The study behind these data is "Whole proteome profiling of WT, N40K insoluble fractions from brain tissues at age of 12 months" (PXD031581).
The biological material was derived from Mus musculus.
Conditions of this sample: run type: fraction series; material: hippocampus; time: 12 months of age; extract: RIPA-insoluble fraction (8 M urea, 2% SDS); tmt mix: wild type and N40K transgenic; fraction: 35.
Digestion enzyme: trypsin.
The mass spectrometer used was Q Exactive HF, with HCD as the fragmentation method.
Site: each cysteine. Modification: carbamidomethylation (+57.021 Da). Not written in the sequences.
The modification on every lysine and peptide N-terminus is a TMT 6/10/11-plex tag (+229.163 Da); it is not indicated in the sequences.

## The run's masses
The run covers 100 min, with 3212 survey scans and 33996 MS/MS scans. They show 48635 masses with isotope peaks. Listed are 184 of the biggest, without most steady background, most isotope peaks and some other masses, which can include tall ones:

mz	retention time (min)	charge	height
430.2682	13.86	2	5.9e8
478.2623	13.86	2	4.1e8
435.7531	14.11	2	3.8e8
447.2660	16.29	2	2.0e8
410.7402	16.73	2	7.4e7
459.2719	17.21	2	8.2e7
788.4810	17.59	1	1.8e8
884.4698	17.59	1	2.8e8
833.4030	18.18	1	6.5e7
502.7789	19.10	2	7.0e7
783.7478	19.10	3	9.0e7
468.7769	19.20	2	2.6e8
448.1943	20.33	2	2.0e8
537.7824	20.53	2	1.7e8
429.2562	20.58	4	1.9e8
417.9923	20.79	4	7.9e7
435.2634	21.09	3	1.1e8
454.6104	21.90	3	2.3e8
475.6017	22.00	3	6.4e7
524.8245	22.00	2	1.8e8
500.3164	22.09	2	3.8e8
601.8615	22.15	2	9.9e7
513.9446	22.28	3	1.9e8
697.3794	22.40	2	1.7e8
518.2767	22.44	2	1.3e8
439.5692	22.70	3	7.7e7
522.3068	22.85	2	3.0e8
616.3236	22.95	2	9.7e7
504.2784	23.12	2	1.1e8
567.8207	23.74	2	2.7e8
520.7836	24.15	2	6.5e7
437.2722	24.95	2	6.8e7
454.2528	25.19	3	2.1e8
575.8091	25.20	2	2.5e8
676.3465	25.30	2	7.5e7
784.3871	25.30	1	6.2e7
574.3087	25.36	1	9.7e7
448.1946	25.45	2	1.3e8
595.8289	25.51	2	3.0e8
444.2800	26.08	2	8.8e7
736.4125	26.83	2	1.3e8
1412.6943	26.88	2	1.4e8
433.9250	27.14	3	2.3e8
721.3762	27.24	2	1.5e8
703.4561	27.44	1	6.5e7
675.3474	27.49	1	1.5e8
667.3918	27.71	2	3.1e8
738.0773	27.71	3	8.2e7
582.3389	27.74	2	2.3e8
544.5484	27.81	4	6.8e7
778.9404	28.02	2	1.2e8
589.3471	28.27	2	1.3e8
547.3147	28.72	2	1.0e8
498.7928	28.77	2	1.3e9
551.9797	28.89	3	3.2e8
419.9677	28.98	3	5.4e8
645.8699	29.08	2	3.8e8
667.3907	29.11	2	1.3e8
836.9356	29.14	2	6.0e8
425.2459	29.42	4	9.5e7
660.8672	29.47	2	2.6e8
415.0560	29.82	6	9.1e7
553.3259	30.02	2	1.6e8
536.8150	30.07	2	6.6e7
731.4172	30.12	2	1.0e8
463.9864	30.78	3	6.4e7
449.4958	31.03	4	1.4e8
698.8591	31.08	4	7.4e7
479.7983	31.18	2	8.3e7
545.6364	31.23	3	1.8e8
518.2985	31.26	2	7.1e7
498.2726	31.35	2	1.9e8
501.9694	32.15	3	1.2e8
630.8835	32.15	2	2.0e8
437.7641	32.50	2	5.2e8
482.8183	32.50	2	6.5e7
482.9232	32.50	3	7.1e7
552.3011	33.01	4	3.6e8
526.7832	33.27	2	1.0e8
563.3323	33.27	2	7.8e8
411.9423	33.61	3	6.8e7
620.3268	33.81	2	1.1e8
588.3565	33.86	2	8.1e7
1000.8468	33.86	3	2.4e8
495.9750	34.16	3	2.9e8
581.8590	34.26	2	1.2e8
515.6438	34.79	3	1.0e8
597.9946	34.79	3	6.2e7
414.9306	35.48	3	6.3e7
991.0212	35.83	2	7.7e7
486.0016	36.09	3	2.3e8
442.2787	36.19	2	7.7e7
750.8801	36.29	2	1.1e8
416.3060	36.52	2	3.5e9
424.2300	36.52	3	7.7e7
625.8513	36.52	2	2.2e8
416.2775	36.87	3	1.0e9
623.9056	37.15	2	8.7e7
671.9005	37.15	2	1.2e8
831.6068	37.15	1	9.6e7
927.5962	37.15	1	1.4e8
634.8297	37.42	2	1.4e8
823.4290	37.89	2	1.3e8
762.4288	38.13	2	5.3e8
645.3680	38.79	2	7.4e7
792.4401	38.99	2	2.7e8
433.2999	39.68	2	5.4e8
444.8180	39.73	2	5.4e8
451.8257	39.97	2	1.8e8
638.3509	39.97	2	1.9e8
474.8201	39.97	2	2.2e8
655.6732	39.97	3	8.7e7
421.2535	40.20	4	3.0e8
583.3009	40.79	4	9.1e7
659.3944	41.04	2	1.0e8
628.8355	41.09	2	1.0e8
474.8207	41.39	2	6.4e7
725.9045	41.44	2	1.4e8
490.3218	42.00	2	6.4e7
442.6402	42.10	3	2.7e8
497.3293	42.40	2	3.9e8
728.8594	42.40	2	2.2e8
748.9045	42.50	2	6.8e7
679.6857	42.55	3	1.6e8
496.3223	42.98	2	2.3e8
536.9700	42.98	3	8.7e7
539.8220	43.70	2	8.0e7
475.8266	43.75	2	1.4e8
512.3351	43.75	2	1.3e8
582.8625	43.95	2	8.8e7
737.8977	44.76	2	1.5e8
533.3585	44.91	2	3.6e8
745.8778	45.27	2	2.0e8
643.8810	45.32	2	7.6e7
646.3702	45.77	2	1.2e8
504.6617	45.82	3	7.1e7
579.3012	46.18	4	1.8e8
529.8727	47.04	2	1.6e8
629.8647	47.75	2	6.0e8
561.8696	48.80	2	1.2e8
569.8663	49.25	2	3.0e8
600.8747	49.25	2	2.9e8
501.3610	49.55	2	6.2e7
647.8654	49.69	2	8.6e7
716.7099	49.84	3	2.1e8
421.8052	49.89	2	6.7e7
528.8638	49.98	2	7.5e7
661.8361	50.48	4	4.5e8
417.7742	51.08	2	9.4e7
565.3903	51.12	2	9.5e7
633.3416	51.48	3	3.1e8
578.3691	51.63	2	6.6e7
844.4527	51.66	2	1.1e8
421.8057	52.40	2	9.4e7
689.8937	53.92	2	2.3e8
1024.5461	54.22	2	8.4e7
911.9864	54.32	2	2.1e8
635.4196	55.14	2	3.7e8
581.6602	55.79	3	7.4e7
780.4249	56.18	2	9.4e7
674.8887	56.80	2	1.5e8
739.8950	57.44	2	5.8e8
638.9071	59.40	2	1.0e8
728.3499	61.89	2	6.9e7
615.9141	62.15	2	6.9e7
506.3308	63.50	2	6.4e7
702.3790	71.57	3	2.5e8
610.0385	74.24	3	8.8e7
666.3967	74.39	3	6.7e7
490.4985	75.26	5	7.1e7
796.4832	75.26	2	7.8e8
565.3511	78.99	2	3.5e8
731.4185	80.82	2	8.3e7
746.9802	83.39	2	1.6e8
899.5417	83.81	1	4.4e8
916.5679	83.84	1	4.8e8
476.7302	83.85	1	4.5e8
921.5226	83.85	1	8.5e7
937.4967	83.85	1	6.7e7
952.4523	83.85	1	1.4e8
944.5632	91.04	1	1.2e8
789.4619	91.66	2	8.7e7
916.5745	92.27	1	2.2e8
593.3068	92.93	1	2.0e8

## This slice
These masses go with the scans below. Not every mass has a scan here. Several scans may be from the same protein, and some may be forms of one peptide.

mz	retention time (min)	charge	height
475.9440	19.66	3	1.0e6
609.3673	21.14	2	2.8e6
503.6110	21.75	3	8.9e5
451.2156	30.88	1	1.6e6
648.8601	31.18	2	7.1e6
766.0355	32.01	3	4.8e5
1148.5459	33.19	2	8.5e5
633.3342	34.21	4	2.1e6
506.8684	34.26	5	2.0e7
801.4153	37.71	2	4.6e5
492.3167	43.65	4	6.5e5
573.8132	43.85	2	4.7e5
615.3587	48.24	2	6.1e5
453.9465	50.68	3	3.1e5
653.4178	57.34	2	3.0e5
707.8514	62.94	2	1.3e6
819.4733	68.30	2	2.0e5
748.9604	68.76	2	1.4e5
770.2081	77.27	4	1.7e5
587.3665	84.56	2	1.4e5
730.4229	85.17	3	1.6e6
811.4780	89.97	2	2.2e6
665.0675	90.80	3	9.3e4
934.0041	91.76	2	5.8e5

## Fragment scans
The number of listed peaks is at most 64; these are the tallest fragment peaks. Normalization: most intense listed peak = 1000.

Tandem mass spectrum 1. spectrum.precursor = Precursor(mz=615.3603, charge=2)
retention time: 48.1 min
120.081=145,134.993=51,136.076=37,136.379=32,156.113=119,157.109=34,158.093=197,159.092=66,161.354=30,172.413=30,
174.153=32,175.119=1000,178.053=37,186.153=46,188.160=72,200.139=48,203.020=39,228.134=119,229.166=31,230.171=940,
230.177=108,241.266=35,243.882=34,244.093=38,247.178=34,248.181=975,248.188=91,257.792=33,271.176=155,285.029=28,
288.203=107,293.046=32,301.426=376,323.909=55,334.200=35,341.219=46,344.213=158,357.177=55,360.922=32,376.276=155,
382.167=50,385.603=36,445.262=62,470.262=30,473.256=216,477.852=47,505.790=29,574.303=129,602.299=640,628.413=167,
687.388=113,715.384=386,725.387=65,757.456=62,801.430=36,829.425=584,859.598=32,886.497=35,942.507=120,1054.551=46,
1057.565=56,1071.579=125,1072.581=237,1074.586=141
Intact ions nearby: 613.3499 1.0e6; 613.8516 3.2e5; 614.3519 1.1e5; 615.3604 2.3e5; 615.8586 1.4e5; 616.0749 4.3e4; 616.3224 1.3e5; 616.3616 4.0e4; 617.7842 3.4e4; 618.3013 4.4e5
Peak assignments:
y1: 175.119
y2: 288.203
y5: 628.413
y6: 757.456
y7: 886.497
b1: 344.213
b2: 473.256
b3: 602.299
b4: 715.384
b5: 829.425
b6: 942.507
y1-H2O: 157.109
y1-NH3: 158.093
y2-NH3: 271.176
a2: 445.262
a3: 574.303
a4: 687.388
a5: 801.430
internal LN-CO: 200.139
internal LN: 228.134
internal LNL: 341.219
internal ELN: 357.177
internal ELNL: 470.262
tag ion: 230.171
Possible identities:
#1 NEELNLLR | 0.99

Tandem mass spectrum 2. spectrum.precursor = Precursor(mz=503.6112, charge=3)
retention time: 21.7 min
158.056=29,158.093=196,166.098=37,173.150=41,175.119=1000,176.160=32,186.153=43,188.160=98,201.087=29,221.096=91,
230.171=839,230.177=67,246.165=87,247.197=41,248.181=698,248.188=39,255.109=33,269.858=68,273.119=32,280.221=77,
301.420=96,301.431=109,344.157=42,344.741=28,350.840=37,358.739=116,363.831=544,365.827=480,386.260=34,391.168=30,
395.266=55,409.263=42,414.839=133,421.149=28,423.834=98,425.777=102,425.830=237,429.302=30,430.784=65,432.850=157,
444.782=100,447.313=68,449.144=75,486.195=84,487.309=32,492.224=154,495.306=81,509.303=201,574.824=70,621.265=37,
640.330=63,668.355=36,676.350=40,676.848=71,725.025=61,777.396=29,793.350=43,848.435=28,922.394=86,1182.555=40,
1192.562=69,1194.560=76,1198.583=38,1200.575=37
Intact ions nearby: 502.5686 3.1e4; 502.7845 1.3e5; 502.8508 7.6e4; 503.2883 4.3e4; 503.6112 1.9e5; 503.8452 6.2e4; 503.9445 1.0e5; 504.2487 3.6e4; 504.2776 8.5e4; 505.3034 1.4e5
Peak assignments:
y1: 175.119
y4: 492.224
y5: 621.265
y7: 793.350
y8: 922.394
b2++: 358.739
b3++: 409.263
b4++: 444.782
b5++: 509.303
b6++: 574.824
y1-NH3: 158.093
y2-NH3: 273.119
y3-NH3: 344.157
tag ion: 230.171
Possible identities:
#1 KETAEMADR | 0.99

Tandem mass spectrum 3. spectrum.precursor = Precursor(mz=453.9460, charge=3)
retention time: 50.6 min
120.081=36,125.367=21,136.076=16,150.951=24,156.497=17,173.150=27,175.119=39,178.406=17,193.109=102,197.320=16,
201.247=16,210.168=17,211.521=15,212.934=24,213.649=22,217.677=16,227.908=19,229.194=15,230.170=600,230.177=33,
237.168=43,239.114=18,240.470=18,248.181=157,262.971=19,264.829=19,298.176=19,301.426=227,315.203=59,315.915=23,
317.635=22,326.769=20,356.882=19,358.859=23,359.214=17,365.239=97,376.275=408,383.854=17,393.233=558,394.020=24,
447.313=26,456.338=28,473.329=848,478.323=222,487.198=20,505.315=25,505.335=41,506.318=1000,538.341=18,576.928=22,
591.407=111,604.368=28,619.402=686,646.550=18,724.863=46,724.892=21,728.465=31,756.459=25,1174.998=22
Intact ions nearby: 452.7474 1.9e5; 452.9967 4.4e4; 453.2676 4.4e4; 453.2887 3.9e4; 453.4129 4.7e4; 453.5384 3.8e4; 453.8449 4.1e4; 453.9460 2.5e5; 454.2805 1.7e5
Peak assignments:
y1: 376.275
y2: 473.329
y2++: 237.168
y3: 604.368
b1: 393.233
b2: 506.318
b3: 619.402
b4: 756.459
a1: 365.239
a2: 478.323
a3: 591.407
a4: 728.465
imm Y: 136.076
tag ion: 230.170
Possible identities:
#1 YIIHMPK | 0.98

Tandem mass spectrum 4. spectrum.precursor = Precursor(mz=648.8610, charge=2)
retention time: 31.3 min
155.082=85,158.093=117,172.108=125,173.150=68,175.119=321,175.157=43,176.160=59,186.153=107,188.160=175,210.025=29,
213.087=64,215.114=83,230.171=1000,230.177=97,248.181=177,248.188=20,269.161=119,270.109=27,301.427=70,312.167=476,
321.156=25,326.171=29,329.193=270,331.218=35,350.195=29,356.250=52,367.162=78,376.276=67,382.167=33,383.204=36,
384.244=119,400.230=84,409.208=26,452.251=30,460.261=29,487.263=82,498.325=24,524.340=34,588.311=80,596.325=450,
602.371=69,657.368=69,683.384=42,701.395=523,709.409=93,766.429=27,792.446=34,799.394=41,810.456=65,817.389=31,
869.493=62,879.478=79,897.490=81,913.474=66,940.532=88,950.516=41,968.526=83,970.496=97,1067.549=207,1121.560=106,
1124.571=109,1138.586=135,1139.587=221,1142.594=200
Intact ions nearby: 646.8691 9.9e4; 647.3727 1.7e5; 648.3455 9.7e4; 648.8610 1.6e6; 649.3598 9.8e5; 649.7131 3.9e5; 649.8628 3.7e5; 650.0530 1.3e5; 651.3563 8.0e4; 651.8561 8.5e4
Peak assignments:
y1: 175.119
y3: 329.193
y4: 400.230
y5: 487.263
y6: 588.311
y7: 701.395
y9: 913.474
y10: 970.496
b2: 384.244
b4: 596.325
b5: 709.409
b6: 810.456
b7: 897.490
b8: 968.526
y1-NH3: 158.093
y2-NH3: 215.114
y3-NH3: 312.167
y4-NH3: 383.204
y7-H2O: 683.384
y8-NH3: 799.394
b6-H2O: 792.446
b7-H2O: 879.478
b8-H2O: 950.516
a2: 356.250
a7: 869.493
a8: 940.532
internal GP: 155.082
internal PD: 213.087
internal GPD: 270.109
internal PDL: 326.171
tag ion: 230.171
Possible identities:
#1 PGPDLTSAPGR | 0.99

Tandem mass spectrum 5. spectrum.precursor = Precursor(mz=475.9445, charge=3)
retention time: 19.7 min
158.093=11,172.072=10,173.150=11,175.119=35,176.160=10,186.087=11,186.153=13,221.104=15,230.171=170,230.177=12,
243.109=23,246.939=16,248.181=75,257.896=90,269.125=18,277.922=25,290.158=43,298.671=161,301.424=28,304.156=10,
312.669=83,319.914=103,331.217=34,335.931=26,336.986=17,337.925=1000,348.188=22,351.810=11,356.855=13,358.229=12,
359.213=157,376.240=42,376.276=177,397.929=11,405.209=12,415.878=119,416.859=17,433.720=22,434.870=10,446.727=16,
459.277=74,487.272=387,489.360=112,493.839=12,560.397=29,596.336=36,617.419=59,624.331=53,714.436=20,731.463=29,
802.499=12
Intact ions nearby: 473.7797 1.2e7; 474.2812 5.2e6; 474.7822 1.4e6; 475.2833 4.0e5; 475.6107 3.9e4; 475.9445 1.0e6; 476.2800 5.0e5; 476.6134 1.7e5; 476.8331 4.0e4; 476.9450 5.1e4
Peak assignments:
y1: 376.276
y2: 489.360
y3: 560.397
y4: 617.419
y5: 731.463
y6: 802.499
b1: 359.213
b2: 487.272
b3: 624.331
b3++: 312.669
b4++: 348.188
b5++: 405.209
b6++: 433.720
y5-NH3: 714.436
b3-NH3++: 304.156
a1: 331.217
a2: 459.277
a3: 596.336
internal ANG: 243.109
tag ion: 230.171
Possible identities:
#1 EQHANGALK | 0.99

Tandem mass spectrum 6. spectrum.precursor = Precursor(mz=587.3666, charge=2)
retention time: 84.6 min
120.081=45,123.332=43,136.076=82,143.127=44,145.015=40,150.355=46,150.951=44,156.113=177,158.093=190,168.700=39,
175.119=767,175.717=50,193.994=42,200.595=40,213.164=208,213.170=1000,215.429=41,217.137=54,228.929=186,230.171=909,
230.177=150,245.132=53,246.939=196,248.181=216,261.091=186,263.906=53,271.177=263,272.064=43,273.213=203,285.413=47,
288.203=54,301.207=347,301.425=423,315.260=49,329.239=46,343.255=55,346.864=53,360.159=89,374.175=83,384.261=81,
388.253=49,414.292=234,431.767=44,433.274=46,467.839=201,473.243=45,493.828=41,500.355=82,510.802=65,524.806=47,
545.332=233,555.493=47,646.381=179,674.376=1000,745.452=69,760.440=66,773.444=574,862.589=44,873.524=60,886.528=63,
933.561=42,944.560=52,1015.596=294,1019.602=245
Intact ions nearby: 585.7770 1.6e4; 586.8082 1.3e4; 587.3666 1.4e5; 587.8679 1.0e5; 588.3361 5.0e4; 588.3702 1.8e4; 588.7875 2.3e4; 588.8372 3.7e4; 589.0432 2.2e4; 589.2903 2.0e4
Peak assignments:
y1: 175.119
y2: 288.203
y4: 500.355
y6: 760.440
y7: 873.524
b1: 301.207
b2: 414.292
b3: 545.332
b4: 674.376
b5: 773.444
b6: 886.528
y1-NH3: 158.093
y2-NH3: 271.177
y3-NH3: 384.261
a1: 273.213
a4: 646.381
a5: 745.452
internal MEV: 360.159
internal IME: 374.175
internal IMEV: 473.243
tag ion: 230.171
Possible identities:
#1 AIMEVILR | 0.99

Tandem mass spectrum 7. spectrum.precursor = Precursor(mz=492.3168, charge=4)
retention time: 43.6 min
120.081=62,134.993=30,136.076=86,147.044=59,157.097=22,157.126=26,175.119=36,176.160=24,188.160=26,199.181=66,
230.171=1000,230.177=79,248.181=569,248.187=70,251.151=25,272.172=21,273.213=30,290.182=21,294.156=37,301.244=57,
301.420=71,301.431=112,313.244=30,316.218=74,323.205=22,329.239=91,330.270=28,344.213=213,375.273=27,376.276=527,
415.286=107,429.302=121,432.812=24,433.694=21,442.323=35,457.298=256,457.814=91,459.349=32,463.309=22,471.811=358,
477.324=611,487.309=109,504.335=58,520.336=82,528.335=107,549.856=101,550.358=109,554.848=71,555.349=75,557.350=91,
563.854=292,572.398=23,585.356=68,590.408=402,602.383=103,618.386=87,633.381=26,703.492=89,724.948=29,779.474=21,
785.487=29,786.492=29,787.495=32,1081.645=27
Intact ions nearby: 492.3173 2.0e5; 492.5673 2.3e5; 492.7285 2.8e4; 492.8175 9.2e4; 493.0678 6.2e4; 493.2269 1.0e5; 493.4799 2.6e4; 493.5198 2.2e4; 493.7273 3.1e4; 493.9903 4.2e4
Peak assignments:
y1: 376.276
y2: 477.324
y3: 590.408
y4: 703.492
b1: 344.213
b2: 457.298
b3: 528.335
b4: 585.356
b5++: 471.811
b6++: 520.336
b7++: 563.854
y3-H2O: 572.398
b7-H2O++: 554.848
a1: 316.218
a2: 429.302
internal HL: 251.151
internal GK: 415.286
tag ion: 230.171
b7-H2O++ isotope: 555.349
Possible identities:
#1 NIAGKPSHLLTK | 0.99

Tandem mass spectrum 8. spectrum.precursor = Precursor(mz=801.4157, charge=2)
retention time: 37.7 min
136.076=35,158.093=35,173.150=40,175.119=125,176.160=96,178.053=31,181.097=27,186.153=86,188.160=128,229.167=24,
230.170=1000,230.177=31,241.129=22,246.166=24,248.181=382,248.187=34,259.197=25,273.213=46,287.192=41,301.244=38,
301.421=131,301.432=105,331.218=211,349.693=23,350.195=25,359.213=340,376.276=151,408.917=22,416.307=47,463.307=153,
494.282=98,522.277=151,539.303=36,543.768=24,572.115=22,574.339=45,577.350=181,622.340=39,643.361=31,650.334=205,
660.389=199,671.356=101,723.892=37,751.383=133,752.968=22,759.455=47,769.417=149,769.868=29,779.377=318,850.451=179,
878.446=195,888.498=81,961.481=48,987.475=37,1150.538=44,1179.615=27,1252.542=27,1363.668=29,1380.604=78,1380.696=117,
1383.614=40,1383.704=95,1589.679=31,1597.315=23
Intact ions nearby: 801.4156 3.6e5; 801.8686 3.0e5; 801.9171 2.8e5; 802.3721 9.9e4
Peak assignments:
y1: 376.276
y2: 463.307
y3: 577.350
b1: 359.213
b2: 522.277
b3: 650.334
b4: 779.377
b5: 878.446
y4-CH4SO: 660.389
y5-CH4SO: 759.455
y6-CH4SO: 888.498
y8-CH4SO: 1179.615
b6-CH4SO: 961.481
a1: 331.218
a2: 494.282
a3: 622.340
a4: 751.383
a5: 850.451
precursor-CH4SO++: 769.417
imm Y: 136.076
tag ion: 230.170
Possible identities:
#1 EYQEVM[Oxidation]NSK | 0.99

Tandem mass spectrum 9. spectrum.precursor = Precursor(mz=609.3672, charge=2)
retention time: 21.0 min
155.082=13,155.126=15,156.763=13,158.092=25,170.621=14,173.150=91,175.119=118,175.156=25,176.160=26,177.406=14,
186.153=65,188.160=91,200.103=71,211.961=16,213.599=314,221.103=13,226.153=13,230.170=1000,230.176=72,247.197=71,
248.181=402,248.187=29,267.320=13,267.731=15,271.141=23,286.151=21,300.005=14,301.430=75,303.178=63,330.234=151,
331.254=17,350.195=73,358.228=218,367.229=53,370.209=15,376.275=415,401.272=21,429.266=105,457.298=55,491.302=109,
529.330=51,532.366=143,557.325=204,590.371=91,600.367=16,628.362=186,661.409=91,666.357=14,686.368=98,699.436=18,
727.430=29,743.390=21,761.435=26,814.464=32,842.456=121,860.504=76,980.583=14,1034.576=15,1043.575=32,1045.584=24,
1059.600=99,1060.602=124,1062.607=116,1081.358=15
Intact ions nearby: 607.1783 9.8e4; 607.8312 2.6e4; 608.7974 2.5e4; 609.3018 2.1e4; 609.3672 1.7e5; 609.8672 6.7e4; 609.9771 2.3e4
Peak assignments:
y1: 376.275
y2: 491.302
y3: 590.371
y4: 661.409
y6: 860.504
b1: 358.228
b2: 429.266
b3: 557.325
b4: 628.362
b5: 727.430
b6: 842.456
a1: 330.234
a2: 401.272
a3: 529.330
a5: 699.436
a6: 814.464
precursor-H2O++: 600.367
internal AQA: 271.141
internal AQAV: 370.209
tag ion: 230.170
Possible identities:
#1 QAQAVDK | 0.99

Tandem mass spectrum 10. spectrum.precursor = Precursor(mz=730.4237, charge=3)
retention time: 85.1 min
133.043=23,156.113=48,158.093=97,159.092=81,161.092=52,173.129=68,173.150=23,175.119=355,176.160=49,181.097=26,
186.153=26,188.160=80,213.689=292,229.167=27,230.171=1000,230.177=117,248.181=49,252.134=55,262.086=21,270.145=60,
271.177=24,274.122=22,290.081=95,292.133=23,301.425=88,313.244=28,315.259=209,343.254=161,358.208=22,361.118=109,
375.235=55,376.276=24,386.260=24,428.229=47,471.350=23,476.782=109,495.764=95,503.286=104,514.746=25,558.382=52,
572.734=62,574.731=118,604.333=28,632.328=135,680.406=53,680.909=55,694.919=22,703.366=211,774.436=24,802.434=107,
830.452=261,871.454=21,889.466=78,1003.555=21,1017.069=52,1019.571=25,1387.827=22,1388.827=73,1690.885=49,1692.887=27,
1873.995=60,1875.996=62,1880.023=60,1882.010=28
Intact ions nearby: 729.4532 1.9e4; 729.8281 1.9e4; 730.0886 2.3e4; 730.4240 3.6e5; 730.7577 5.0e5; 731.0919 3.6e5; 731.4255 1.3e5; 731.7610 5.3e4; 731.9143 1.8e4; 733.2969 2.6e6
Peak assignments:
y1: 175.119
y3: 375.235
y7: 830.452
y10: 1387.827
b1: 343.254
b2: 503.286
b3: 632.328
b4: 703.366
b5: 802.434
b6: 889.466
b8++: 680.406
y1-NH3: 158.093
y2-NH3: 271.177
y3-NH3: 358.208
b6-H2O: 871.454
a1: 315.259
a3: 604.333
a5: 774.436
internal PTA-H2O: 252.134
internal PTA: 270.145
internal CEA: 361.118
internal SLK: 558.382
imm C(cam): 133.043
imm W: 159.092
tag ion: 230.171
b8++ isotope: 680.909
Possible identities:
#1 ICEAVSLKPTAWSLR | 0.99

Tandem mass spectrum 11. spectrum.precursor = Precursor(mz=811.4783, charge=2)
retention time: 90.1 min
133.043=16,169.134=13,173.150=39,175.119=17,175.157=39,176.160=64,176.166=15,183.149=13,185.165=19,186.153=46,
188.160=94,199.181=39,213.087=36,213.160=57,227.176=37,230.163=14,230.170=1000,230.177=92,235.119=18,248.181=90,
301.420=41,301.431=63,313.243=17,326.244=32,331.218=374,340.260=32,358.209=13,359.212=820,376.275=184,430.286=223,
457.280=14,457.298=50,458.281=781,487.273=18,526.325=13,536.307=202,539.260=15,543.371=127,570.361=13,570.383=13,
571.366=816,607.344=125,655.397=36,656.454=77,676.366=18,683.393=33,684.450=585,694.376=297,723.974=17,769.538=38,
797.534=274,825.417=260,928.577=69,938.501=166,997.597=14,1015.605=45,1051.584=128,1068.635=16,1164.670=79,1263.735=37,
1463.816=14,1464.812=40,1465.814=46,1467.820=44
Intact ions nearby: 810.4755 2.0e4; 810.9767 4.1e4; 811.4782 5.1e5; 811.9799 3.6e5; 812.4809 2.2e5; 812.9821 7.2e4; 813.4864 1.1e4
Peak assignments:
y1: 376.275
y2: 536.307
y3: 607.344
y4: 694.376
y5: 825.417
y6: 938.501
y7: 1051.584
y8: 1164.670
y9: 1263.735
b1: 359.212
b2: 458.281
b3: 571.366
b4: 684.450
b5: 797.534
b6: 928.577
b7: 1015.605
y4-H2O: 676.366
b7-H2O: 997.597
b8-H2O: 1068.635
a1: 331.218
a2: 430.286
a3: 543.371
a4: 656.454
a5: 769.538
internal VL-CO: 185.165
internal LL-CO: 199.181
internal VL: 213.160
internal LL: 227.176
internal VLL: 326.244
internal LLL: 340.260
imm C(cam): 133.043
tag ion: 230.170
Possible identities:
#1 EVLLLMSACK | 0.99

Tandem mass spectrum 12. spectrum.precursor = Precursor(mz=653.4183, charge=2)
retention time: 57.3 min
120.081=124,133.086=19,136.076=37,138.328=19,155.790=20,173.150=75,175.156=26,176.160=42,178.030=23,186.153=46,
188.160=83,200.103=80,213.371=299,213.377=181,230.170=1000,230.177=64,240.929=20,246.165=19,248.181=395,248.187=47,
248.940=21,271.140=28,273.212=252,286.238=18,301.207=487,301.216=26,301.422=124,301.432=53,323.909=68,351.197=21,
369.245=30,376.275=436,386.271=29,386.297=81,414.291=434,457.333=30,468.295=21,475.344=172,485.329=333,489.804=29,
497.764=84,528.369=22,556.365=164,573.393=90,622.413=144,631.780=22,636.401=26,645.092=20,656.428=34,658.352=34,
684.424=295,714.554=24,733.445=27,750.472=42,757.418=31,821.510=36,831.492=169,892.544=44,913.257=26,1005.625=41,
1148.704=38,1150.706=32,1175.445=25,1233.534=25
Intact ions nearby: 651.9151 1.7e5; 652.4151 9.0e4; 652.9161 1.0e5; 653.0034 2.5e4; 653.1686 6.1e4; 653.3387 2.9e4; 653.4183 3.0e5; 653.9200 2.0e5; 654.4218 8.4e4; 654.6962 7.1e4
Peak assignments:
y1: 376.275
y2: 475.344
y3: 622.413
y4: 750.472
y5: 821.510
y6: 892.544
y7: 1005.625
b1: 301.207
b2: 414.291
b3: 485.329
b4: 556.365
b5: 684.424
b6: 831.492
y4-NH3: 733.445
a1: 273.212
a2: 386.297
a3: 457.333
a4: 528.369
a5: 656.428
internal AQ: 200.103
internal AAQ: 271.140
imm F: 120.081
tag ion: 230.170
Possible identities:
#1 ALAAQFVK | 0.99

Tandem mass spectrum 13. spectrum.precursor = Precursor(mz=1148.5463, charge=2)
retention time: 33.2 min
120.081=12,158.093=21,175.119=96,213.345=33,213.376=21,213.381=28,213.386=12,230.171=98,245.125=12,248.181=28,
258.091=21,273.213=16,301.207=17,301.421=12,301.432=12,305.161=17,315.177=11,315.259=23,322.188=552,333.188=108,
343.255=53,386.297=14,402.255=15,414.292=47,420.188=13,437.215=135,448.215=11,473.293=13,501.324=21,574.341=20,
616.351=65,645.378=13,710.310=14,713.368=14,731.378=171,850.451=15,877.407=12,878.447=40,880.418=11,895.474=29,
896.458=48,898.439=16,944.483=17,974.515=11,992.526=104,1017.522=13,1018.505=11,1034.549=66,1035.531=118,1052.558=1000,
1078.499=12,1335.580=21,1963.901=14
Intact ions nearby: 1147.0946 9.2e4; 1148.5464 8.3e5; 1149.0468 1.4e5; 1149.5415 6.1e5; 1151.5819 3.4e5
Peak assignments:
y1: 175.119
y3: 333.188
y4: 448.215
y9: 1078.499
y11: 1335.580
b1: 301.207
b2: 402.255
b3: 473.293
b4: 574.341
b5: 645.378
b15: 1963.901
y1-NH3: 158.093
y2-NH3: 245.125
y3-H2O: 315.177
b7-NH3: 944.483
a1: 273.213
tag ion: 230.171
Possible identities:
#1 ATATACRPCPCPYIDASR | 0.90

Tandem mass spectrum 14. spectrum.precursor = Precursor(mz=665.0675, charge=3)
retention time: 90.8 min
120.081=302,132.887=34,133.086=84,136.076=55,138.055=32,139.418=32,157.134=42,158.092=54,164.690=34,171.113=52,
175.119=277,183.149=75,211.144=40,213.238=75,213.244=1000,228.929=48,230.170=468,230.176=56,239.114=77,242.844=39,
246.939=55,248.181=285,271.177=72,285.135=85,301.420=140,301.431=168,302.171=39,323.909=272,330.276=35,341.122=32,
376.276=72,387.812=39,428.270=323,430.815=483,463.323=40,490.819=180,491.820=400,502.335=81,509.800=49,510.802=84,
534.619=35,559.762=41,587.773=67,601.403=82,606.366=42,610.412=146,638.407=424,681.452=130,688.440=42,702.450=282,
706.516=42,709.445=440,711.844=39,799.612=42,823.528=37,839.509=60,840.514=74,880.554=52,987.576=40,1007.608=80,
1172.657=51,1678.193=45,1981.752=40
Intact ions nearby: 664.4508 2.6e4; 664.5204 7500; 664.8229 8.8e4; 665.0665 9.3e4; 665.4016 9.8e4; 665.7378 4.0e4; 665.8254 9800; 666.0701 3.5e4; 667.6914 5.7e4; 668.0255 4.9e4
Peak assignments:
y1: 175.119
y4: 502.335
y5: 601.403
y6: 702.450
y7: 839.509
b2: 428.270
b4: 638.407
b5: 709.445
b8: 1007.608
y1-NH3: 158.092
y2-NH3: 271.177
a4: 610.412
a5: 681.452
internal TVT: 302.171
imm F: 120.081
tag ion: 230.170
Possible identities:
#1 PTPLALGQFHTVTLLR | 0.99

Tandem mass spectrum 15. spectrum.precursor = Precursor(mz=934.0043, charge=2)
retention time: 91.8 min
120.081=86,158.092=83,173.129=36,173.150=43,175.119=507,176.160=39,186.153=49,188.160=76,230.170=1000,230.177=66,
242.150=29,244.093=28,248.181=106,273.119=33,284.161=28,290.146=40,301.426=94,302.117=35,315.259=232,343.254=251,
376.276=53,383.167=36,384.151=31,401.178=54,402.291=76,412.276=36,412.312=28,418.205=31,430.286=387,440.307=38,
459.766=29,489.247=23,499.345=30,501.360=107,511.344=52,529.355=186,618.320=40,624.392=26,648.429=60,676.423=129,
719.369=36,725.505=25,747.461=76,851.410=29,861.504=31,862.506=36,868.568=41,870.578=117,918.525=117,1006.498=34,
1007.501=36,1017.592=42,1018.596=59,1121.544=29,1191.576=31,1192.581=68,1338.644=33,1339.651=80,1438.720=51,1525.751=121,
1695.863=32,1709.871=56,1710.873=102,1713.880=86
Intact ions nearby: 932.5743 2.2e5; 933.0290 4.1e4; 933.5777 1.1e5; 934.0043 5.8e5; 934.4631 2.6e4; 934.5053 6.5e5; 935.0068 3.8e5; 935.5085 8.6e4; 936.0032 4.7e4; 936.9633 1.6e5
Peak assignments:
y1: 175.119
y2: 290.146
y3: 418.205
y5: 618.320
y6: 719.369
y9: 1006.498
y11: 1191.576
y12: 1338.644
b1: 343.254
b2: 430.286
b3: 529.355
b4: 676.423
b5: 747.461
b6: 861.504
b7: 918.525
b8: 1017.592
y1-NH3: 158.092
y2-NH3: 273.119
y3-NH3: 401.178
b2-H2O: 412.276
b3-H2O: 511.344
a1: 315.259
a2: 402.291
a3: 501.360
a4: 648.429
internal IQ: 242.150
internal QD: 244.093
imm F: 120.081
tag ion: 230.170
y9 isotope: 1007.501
Possible identities:
#1 LSVFANGVMTSIQDR | 0.99

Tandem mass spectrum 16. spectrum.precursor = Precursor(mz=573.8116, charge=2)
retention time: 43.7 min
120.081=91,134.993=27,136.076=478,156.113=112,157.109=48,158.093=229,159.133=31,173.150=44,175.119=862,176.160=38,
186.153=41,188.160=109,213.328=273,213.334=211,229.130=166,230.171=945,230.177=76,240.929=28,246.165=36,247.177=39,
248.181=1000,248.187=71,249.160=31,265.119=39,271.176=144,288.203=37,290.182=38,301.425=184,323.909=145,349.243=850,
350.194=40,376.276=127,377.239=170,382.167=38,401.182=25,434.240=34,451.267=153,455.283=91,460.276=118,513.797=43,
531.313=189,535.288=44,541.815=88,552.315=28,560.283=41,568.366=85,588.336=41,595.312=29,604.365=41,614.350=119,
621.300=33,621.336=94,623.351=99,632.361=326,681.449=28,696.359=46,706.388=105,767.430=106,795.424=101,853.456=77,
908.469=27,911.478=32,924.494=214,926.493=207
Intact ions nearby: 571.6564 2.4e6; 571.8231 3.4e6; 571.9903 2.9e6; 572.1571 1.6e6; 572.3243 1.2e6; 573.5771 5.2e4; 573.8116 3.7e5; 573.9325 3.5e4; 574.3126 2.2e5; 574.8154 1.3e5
Peak assignments:
y1: 175.119
y2: 288.203
y3: 451.267
y4: 552.315
y5: 623.351
b1: 377.239
b3: 595.312
b4: 696.359
y1-H2O: 157.109
y1-NH3: 158.093
y2-NH3: 271.176
y3-NH3: 434.240
y4-NH3: 535.288
y6-CH4SO: 706.388
b2-CH4SO: 460.276
b3-CH4SO: 531.313
b4-CH4SO: 632.361
b5-CH4SO: 795.424
a1: 349.243
precursor-CH4SO++: 541.815
imm F: 120.081
imm Y: 136.076
tag ion: 230.171
Possible identities:
#1 FM[Oxidation]ATYLR | 0.99

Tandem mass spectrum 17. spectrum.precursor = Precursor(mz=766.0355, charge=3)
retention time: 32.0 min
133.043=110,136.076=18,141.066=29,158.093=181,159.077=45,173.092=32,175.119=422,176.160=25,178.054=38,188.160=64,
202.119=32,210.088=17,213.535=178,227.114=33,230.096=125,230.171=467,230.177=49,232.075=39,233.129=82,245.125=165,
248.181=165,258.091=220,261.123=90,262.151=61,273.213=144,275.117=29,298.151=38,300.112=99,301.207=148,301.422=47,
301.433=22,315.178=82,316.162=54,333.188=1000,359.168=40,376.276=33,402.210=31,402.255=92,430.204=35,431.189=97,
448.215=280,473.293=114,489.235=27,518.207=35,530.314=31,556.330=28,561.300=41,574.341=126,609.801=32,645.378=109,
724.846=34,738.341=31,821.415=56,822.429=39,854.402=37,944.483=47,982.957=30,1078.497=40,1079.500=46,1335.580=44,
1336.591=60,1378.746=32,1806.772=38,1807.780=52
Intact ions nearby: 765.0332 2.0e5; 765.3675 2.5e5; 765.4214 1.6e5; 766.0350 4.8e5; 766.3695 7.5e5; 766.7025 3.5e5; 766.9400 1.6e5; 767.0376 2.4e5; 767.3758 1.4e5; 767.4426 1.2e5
The same neutral mass as scan 13, at another charge. Recurring here: that scan's b3, b4, b5, y1, y3, y4, y9 and y11.
Peak assignments:
y1: 175.119
y2: 262.151
y3: 333.188
y4: 448.215
y5: 561.300
y7: 821.415
y9: 1078.497
y11: 1335.580
b1: 301.207
b2: 402.255
b3: 473.293
b4: 574.341
b5: 645.378
b9++: 609.801
b11++: 738.341
y1-NH3: 158.093
y2-NH3: 245.125
y3-H2O: 315.178
y3-NH3: 316.162
y4-H2O: 430.204
y4-NH3: 431.189
y7-H2O++: 402.210
y15-NH3: 1806.772
b4-H2O: 556.330
b7-NH3: 944.483
a1: 273.213
internal AS-H2O: 141.066
internal AS: 159.077
internal TA: 173.092
internal PC-CO: 230.096
internal AC: 232.075
internal PY-CO: 233.129
internal PC: 258.091
internal PY: 261.123
internal PYID: 489.235
internal PCPY: 518.207
imm C(cam): 133.043
imm Y: 136.076
tag ion: 230.171
y9 isotope: 1079.500
y11 isotope: 1336.591
y15-NH3 isotope: 1807.780
Possible identities:
#1 ATATACRPCPCPYIDASR | 0.99

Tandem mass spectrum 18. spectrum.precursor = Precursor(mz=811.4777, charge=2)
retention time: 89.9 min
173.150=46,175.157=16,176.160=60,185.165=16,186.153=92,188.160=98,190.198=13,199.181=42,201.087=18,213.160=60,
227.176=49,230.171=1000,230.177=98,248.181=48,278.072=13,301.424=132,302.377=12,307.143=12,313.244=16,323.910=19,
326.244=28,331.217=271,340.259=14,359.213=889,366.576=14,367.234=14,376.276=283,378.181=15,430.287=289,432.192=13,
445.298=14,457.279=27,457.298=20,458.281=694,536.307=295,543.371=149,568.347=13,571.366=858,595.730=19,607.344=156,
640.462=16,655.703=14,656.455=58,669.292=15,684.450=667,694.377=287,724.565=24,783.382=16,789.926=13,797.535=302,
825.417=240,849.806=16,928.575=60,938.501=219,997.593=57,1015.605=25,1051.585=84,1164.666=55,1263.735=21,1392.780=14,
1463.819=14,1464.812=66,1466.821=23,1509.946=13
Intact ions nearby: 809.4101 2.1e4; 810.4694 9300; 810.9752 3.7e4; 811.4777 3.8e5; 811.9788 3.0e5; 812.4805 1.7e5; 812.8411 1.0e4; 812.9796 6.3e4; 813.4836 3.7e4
Same precursor as scan 11 and at about the same time. The peaks in common include scan 11's y2, y3, y4, y5, y6, y7, y8 and y9.
Peak assignments:
y1: 376.276
y2: 536.307
y3: 607.344
y4: 694.377
y5: 825.417
y6: 938.501
y7: 1051.585
y8: 1164.666
y9: 1263.735
b1: 359.213
b2: 458.281
b3: 571.366
b4: 684.450
b5: 797.535
b6: 928.575
b7: 1015.605
b7-H2O: 997.593
a1: 331.217
a2: 430.287
a3: 543.371
a4: 656.455
internal VL-CO: 185.165
internal LL-CO: 199.181
internal VL: 213.160
internal LL: 227.176
internal VLL: 326.244
internal LLL: 340.259
tag ion: 230.171
Possible identities:
#1 EVLLLMSACK | 0.99

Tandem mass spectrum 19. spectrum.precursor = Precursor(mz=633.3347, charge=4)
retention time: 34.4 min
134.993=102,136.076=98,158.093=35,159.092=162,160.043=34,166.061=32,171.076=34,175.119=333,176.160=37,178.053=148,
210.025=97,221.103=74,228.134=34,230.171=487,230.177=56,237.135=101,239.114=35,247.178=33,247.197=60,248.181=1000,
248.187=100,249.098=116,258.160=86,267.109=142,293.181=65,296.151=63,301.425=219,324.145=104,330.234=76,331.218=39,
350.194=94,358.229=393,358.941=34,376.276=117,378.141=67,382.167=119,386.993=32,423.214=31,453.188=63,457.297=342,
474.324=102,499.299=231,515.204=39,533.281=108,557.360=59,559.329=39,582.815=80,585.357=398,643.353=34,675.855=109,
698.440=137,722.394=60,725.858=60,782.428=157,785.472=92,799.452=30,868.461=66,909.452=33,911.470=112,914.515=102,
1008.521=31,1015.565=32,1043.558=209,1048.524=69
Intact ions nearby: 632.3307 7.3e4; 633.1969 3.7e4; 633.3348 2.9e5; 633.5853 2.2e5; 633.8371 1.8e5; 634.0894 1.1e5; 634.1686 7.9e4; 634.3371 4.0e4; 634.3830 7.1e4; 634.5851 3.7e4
Peak assignments:
y1: 175.119
y4: 499.299
y7: 799.452
y9++: 533.281
y10++: 582.815
y11++: 675.855
b1: 358.229
b2: 457.297
b3: 585.357
b4: 698.440
b5: 785.472
b6: 914.515
b7: 1043.558
y1-NH3: 158.093
y7-NH3: 782.428
y8-NH3: 911.470
y9-NH3: 1048.524
a1: 330.234
a3: 557.360
a7: 1015.565
internal VQ: 228.134
internal VH: 237.135
internal EH-CO: 239.114
internal EH-H2O: 249.098
internal EH: 267.109
internal HW-CO: 296.151
internal HW: 324.145
internal HWV: 423.214
internal EHW: 453.188
imm W: 159.092
tag ion: 230.171
Possible identities:
#1 QVQLSEEHWVHESGRPVQR | 0.99

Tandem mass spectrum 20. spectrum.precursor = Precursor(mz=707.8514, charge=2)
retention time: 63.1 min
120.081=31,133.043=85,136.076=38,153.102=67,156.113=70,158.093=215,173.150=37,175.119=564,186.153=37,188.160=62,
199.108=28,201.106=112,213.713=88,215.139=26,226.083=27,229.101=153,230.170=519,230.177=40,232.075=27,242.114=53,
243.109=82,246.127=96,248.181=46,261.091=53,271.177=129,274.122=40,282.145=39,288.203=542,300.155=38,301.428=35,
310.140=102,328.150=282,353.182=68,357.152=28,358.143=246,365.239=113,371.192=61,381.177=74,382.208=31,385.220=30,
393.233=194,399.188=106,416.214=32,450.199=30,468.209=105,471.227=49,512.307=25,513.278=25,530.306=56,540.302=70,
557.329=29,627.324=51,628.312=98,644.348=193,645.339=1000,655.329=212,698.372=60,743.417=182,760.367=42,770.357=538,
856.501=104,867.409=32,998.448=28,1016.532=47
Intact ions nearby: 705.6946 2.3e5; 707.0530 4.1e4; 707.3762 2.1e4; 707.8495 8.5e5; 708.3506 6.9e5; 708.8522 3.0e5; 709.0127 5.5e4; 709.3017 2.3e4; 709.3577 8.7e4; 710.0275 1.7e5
Peak assignments:
y1: 175.119
y2: 288.203
y5: 645.339
y6: 760.367
b1: 393.233
b2: 540.302
b3: 655.329
b4: 770.357
b5: 867.409
b6: 998.448
y1-NH3: 158.093
y2-NH3: 271.177
y5-NH3: 628.312
a1: 365.239
a2: 512.307
internal PM-CO: 201.106
internal PM: 229.101
internal ME: 261.091
internal PME: 358.143
internal PMEL: 471.227
imm F: 120.081
imm Y: 136.076
tag ion: 230.170
Possible identities:
#1 YFDDPMELR | 0.99

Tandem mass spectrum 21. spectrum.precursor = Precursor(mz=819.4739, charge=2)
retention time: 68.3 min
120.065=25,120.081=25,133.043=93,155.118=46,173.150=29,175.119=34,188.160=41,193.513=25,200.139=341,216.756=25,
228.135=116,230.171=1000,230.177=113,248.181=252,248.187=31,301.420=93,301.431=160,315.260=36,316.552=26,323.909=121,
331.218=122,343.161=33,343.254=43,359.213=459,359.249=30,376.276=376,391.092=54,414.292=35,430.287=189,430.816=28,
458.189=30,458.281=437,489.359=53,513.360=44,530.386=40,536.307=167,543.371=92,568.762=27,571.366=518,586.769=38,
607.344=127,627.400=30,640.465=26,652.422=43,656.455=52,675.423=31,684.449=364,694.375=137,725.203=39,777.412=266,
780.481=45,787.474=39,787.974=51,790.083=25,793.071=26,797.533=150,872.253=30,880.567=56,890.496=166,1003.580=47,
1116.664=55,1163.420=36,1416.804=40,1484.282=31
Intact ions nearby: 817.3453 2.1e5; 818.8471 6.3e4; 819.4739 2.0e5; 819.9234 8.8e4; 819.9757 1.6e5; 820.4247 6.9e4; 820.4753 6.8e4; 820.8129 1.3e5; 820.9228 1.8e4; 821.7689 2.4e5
Against scan 11, this peptide measures about 15.99 Da heavier. Recurring here: that scan's b2, b3, b4, b5, y1, y2, y3 and y4.
Peak assignments:
y1: 376.276
y2: 536.307
y3: 607.344
y4: 694.375
b1: 359.213
b2: 458.281
b3: 571.366
b4: 684.449
b5: 797.533
y1-NH3: 359.249
y5-CH4SO: 777.412
y6-CH4SO: 890.496
y7-CH4SO: 1003.580
y8-CH4SO: 1116.664
b6-CH4SO: 880.567
a1: 331.218
a2: 430.287
a3: 543.371
a4: 656.455
precursor-CH4SO++: 787.474
imm C(cam): 133.043
tag ion: 230.171
precursor-CH4SO++ isotope: 787.974
Possible identities:
#1 EVLLLM[Oxidation]SACK | 0.99

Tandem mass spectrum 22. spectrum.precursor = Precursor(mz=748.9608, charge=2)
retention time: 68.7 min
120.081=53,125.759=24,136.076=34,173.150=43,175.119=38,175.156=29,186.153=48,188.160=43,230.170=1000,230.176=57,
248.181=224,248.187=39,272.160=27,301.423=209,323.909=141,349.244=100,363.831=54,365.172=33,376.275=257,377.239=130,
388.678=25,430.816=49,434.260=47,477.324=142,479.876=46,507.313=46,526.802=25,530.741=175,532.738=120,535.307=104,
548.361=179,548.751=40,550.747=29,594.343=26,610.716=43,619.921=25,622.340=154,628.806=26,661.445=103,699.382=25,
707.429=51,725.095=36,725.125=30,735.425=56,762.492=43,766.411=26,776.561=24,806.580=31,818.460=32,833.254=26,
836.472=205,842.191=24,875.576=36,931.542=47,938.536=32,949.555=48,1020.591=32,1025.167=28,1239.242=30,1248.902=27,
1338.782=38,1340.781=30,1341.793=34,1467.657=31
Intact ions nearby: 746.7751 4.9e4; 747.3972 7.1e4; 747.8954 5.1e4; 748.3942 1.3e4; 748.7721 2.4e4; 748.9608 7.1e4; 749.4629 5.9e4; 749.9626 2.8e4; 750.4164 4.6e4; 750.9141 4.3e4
Peak assignments:
y1: 376.275
y2: 477.324
y3: 548.361
y4: 661.445
y5: 762.492
y6: 875.576
b1: 377.239
b2: 434.260
b3: 535.307
b4: 622.340
b5: 735.425
b6: 836.472
b7: 949.555
b8: 1020.591
b6-H2O: 818.460
b7-H2O: 931.542
a1: 349.244
a3: 507.313
a4: 594.343
a5: 707.429
imm F: 120.081
tag ion: 230.170
Possible identities:
#1 FGTSLTLATK | 0.99

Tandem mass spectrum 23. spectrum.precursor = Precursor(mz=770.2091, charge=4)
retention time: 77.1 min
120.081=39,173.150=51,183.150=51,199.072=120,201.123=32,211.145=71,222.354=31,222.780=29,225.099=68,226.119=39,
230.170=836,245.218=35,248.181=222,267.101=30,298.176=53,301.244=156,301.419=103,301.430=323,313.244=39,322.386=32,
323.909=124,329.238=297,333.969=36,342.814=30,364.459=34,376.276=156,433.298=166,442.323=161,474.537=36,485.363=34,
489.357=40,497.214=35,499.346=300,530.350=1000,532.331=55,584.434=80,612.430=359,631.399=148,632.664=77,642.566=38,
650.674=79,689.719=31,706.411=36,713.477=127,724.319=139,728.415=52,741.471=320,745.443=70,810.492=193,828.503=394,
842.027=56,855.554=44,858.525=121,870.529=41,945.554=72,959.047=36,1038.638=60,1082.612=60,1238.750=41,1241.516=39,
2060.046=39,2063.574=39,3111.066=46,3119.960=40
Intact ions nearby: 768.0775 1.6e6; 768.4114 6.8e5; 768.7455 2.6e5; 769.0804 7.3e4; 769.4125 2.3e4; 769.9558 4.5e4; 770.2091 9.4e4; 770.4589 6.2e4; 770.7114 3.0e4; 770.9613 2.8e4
Peak assignments:
y1: 376.276
y2: 433.298
y3: 530.350
y4: 631.399
y5: 745.443
y6: 858.525
y7: 945.554
y8: 1082.612
b1: 329.238
b2: 442.323
b3: 499.346
b4: 612.430
b5: 741.471
b6: 828.503
b8: 1038.638
b10: 1238.750
b12++: 842.027
y5-NH3: 728.415
b6-H2O: 810.492
a1: 301.244
a4: 584.434
a5: 713.477
internal PL-CO: 183.150
internal IS: 201.123
internal PL: 211.145
internal SH: 225.099
internal PQ: 226.119
internal SPL: 298.176
internal SSK: 532.331
internal PLISSK: 855.554
tag ion: 230.170
Possible identities:
#1 VLGLESPLISSKPQSHSLNTPGK selected as M+1 | 0.99

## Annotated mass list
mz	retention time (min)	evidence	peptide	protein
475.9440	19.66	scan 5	EQHANGALK	Arhgef12
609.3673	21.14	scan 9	QAQAVDK	Arfgap3
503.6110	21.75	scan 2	KETAEMADR	Raph1
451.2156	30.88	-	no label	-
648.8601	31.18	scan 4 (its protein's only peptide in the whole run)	PGPDLTSAPGR	Rph3a (rests on one peptide)
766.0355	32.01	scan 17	ATATACRPCPCPYIDASR	Hspg2
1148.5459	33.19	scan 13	ATATACRPCPCPYIDASR	Hspg2
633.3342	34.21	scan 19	QVQLSEEHWVHESGRPVQR	Hspg2
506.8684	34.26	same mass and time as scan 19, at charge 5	QVQLSEEHWVHESGRPVQR	Hspg2
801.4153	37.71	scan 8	EYQEVM[Oxidation]NSK	Krt81 (or a close relative), a contaminant
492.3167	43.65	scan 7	NIAGKPSHLLTK	Raph1
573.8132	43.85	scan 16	FM[Oxidation]ATYLR	Prkce (or a close relative)
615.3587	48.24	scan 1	NEELNLLR	Bltp1
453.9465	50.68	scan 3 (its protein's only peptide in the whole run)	YIIHMPK	Uncharacterized protein C19orf47 homolog (Q8R3Y5) (rests on one peptide)
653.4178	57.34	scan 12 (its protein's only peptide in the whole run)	ALAAQFVK	Marf1 (rests on one peptide)
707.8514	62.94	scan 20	YFDDPMELR	Arfgap3
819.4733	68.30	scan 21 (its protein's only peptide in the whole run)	EVLLLM[Oxidation]SACK	Synpr (rests on one peptide)
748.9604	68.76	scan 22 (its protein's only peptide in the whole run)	FGTSLTLATK	Itpkb (rests on one peptide)
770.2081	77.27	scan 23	VLGLESPLISSKPQSHSLNTPGK selected as M+1	Arhgef12
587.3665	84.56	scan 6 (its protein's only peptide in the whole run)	AIMEVILR	Ralgapa2 (rests on one peptide)
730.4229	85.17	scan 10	ICEAVSLKPTAWSLR	Prkce
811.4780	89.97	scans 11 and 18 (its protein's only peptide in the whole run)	EVLLLMSACK	Synpr (rests on one peptide)
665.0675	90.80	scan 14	PTPLALGQFHTVTLLR	Hspg2
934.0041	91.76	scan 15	LSVFANGVMTSIQDR	Arfgap3

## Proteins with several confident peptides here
- Scans 2 and 7: 2 peptides of Ras association (RalGDS/AF-6) and pleckstrin homology domains 1 (Raph1, G5E867). These scans cover residues 286-297 and 424-432 of its 679 residues.
- Scans 5 and 23: 2 peptides of Rho guanine nucleotide exchange factor 12 (Arhgef12, Q8R4H2). These scans cover residues 1180-1202 and 1218-1226 of its 1543 residues.
- Scans 9, 15 and 20: 3 peptides of ADP-ribosylation factor GTPase-activating protein 3 (Arfgap3, Q9D8S3). These scans cover residues 248-254, 363-371 and 506-520 of its 523 residues.
- Scans 10 and 16: 2 peptides of Protein kinase C epsilon type (Prkce, P16054). These scans cover residues 12-26 and 172-178 of its 737 residues. 1 of the peptides could also come from a close relative.
- Scans 13, 14, 17 and 19: 3 peptides of Basement membrane-specific heparan sulfate proteoglycan core protein (Hspg2, Q05793). These scans cover residues 661-679, 806-823 and 3067-3082 of its 3707 residues.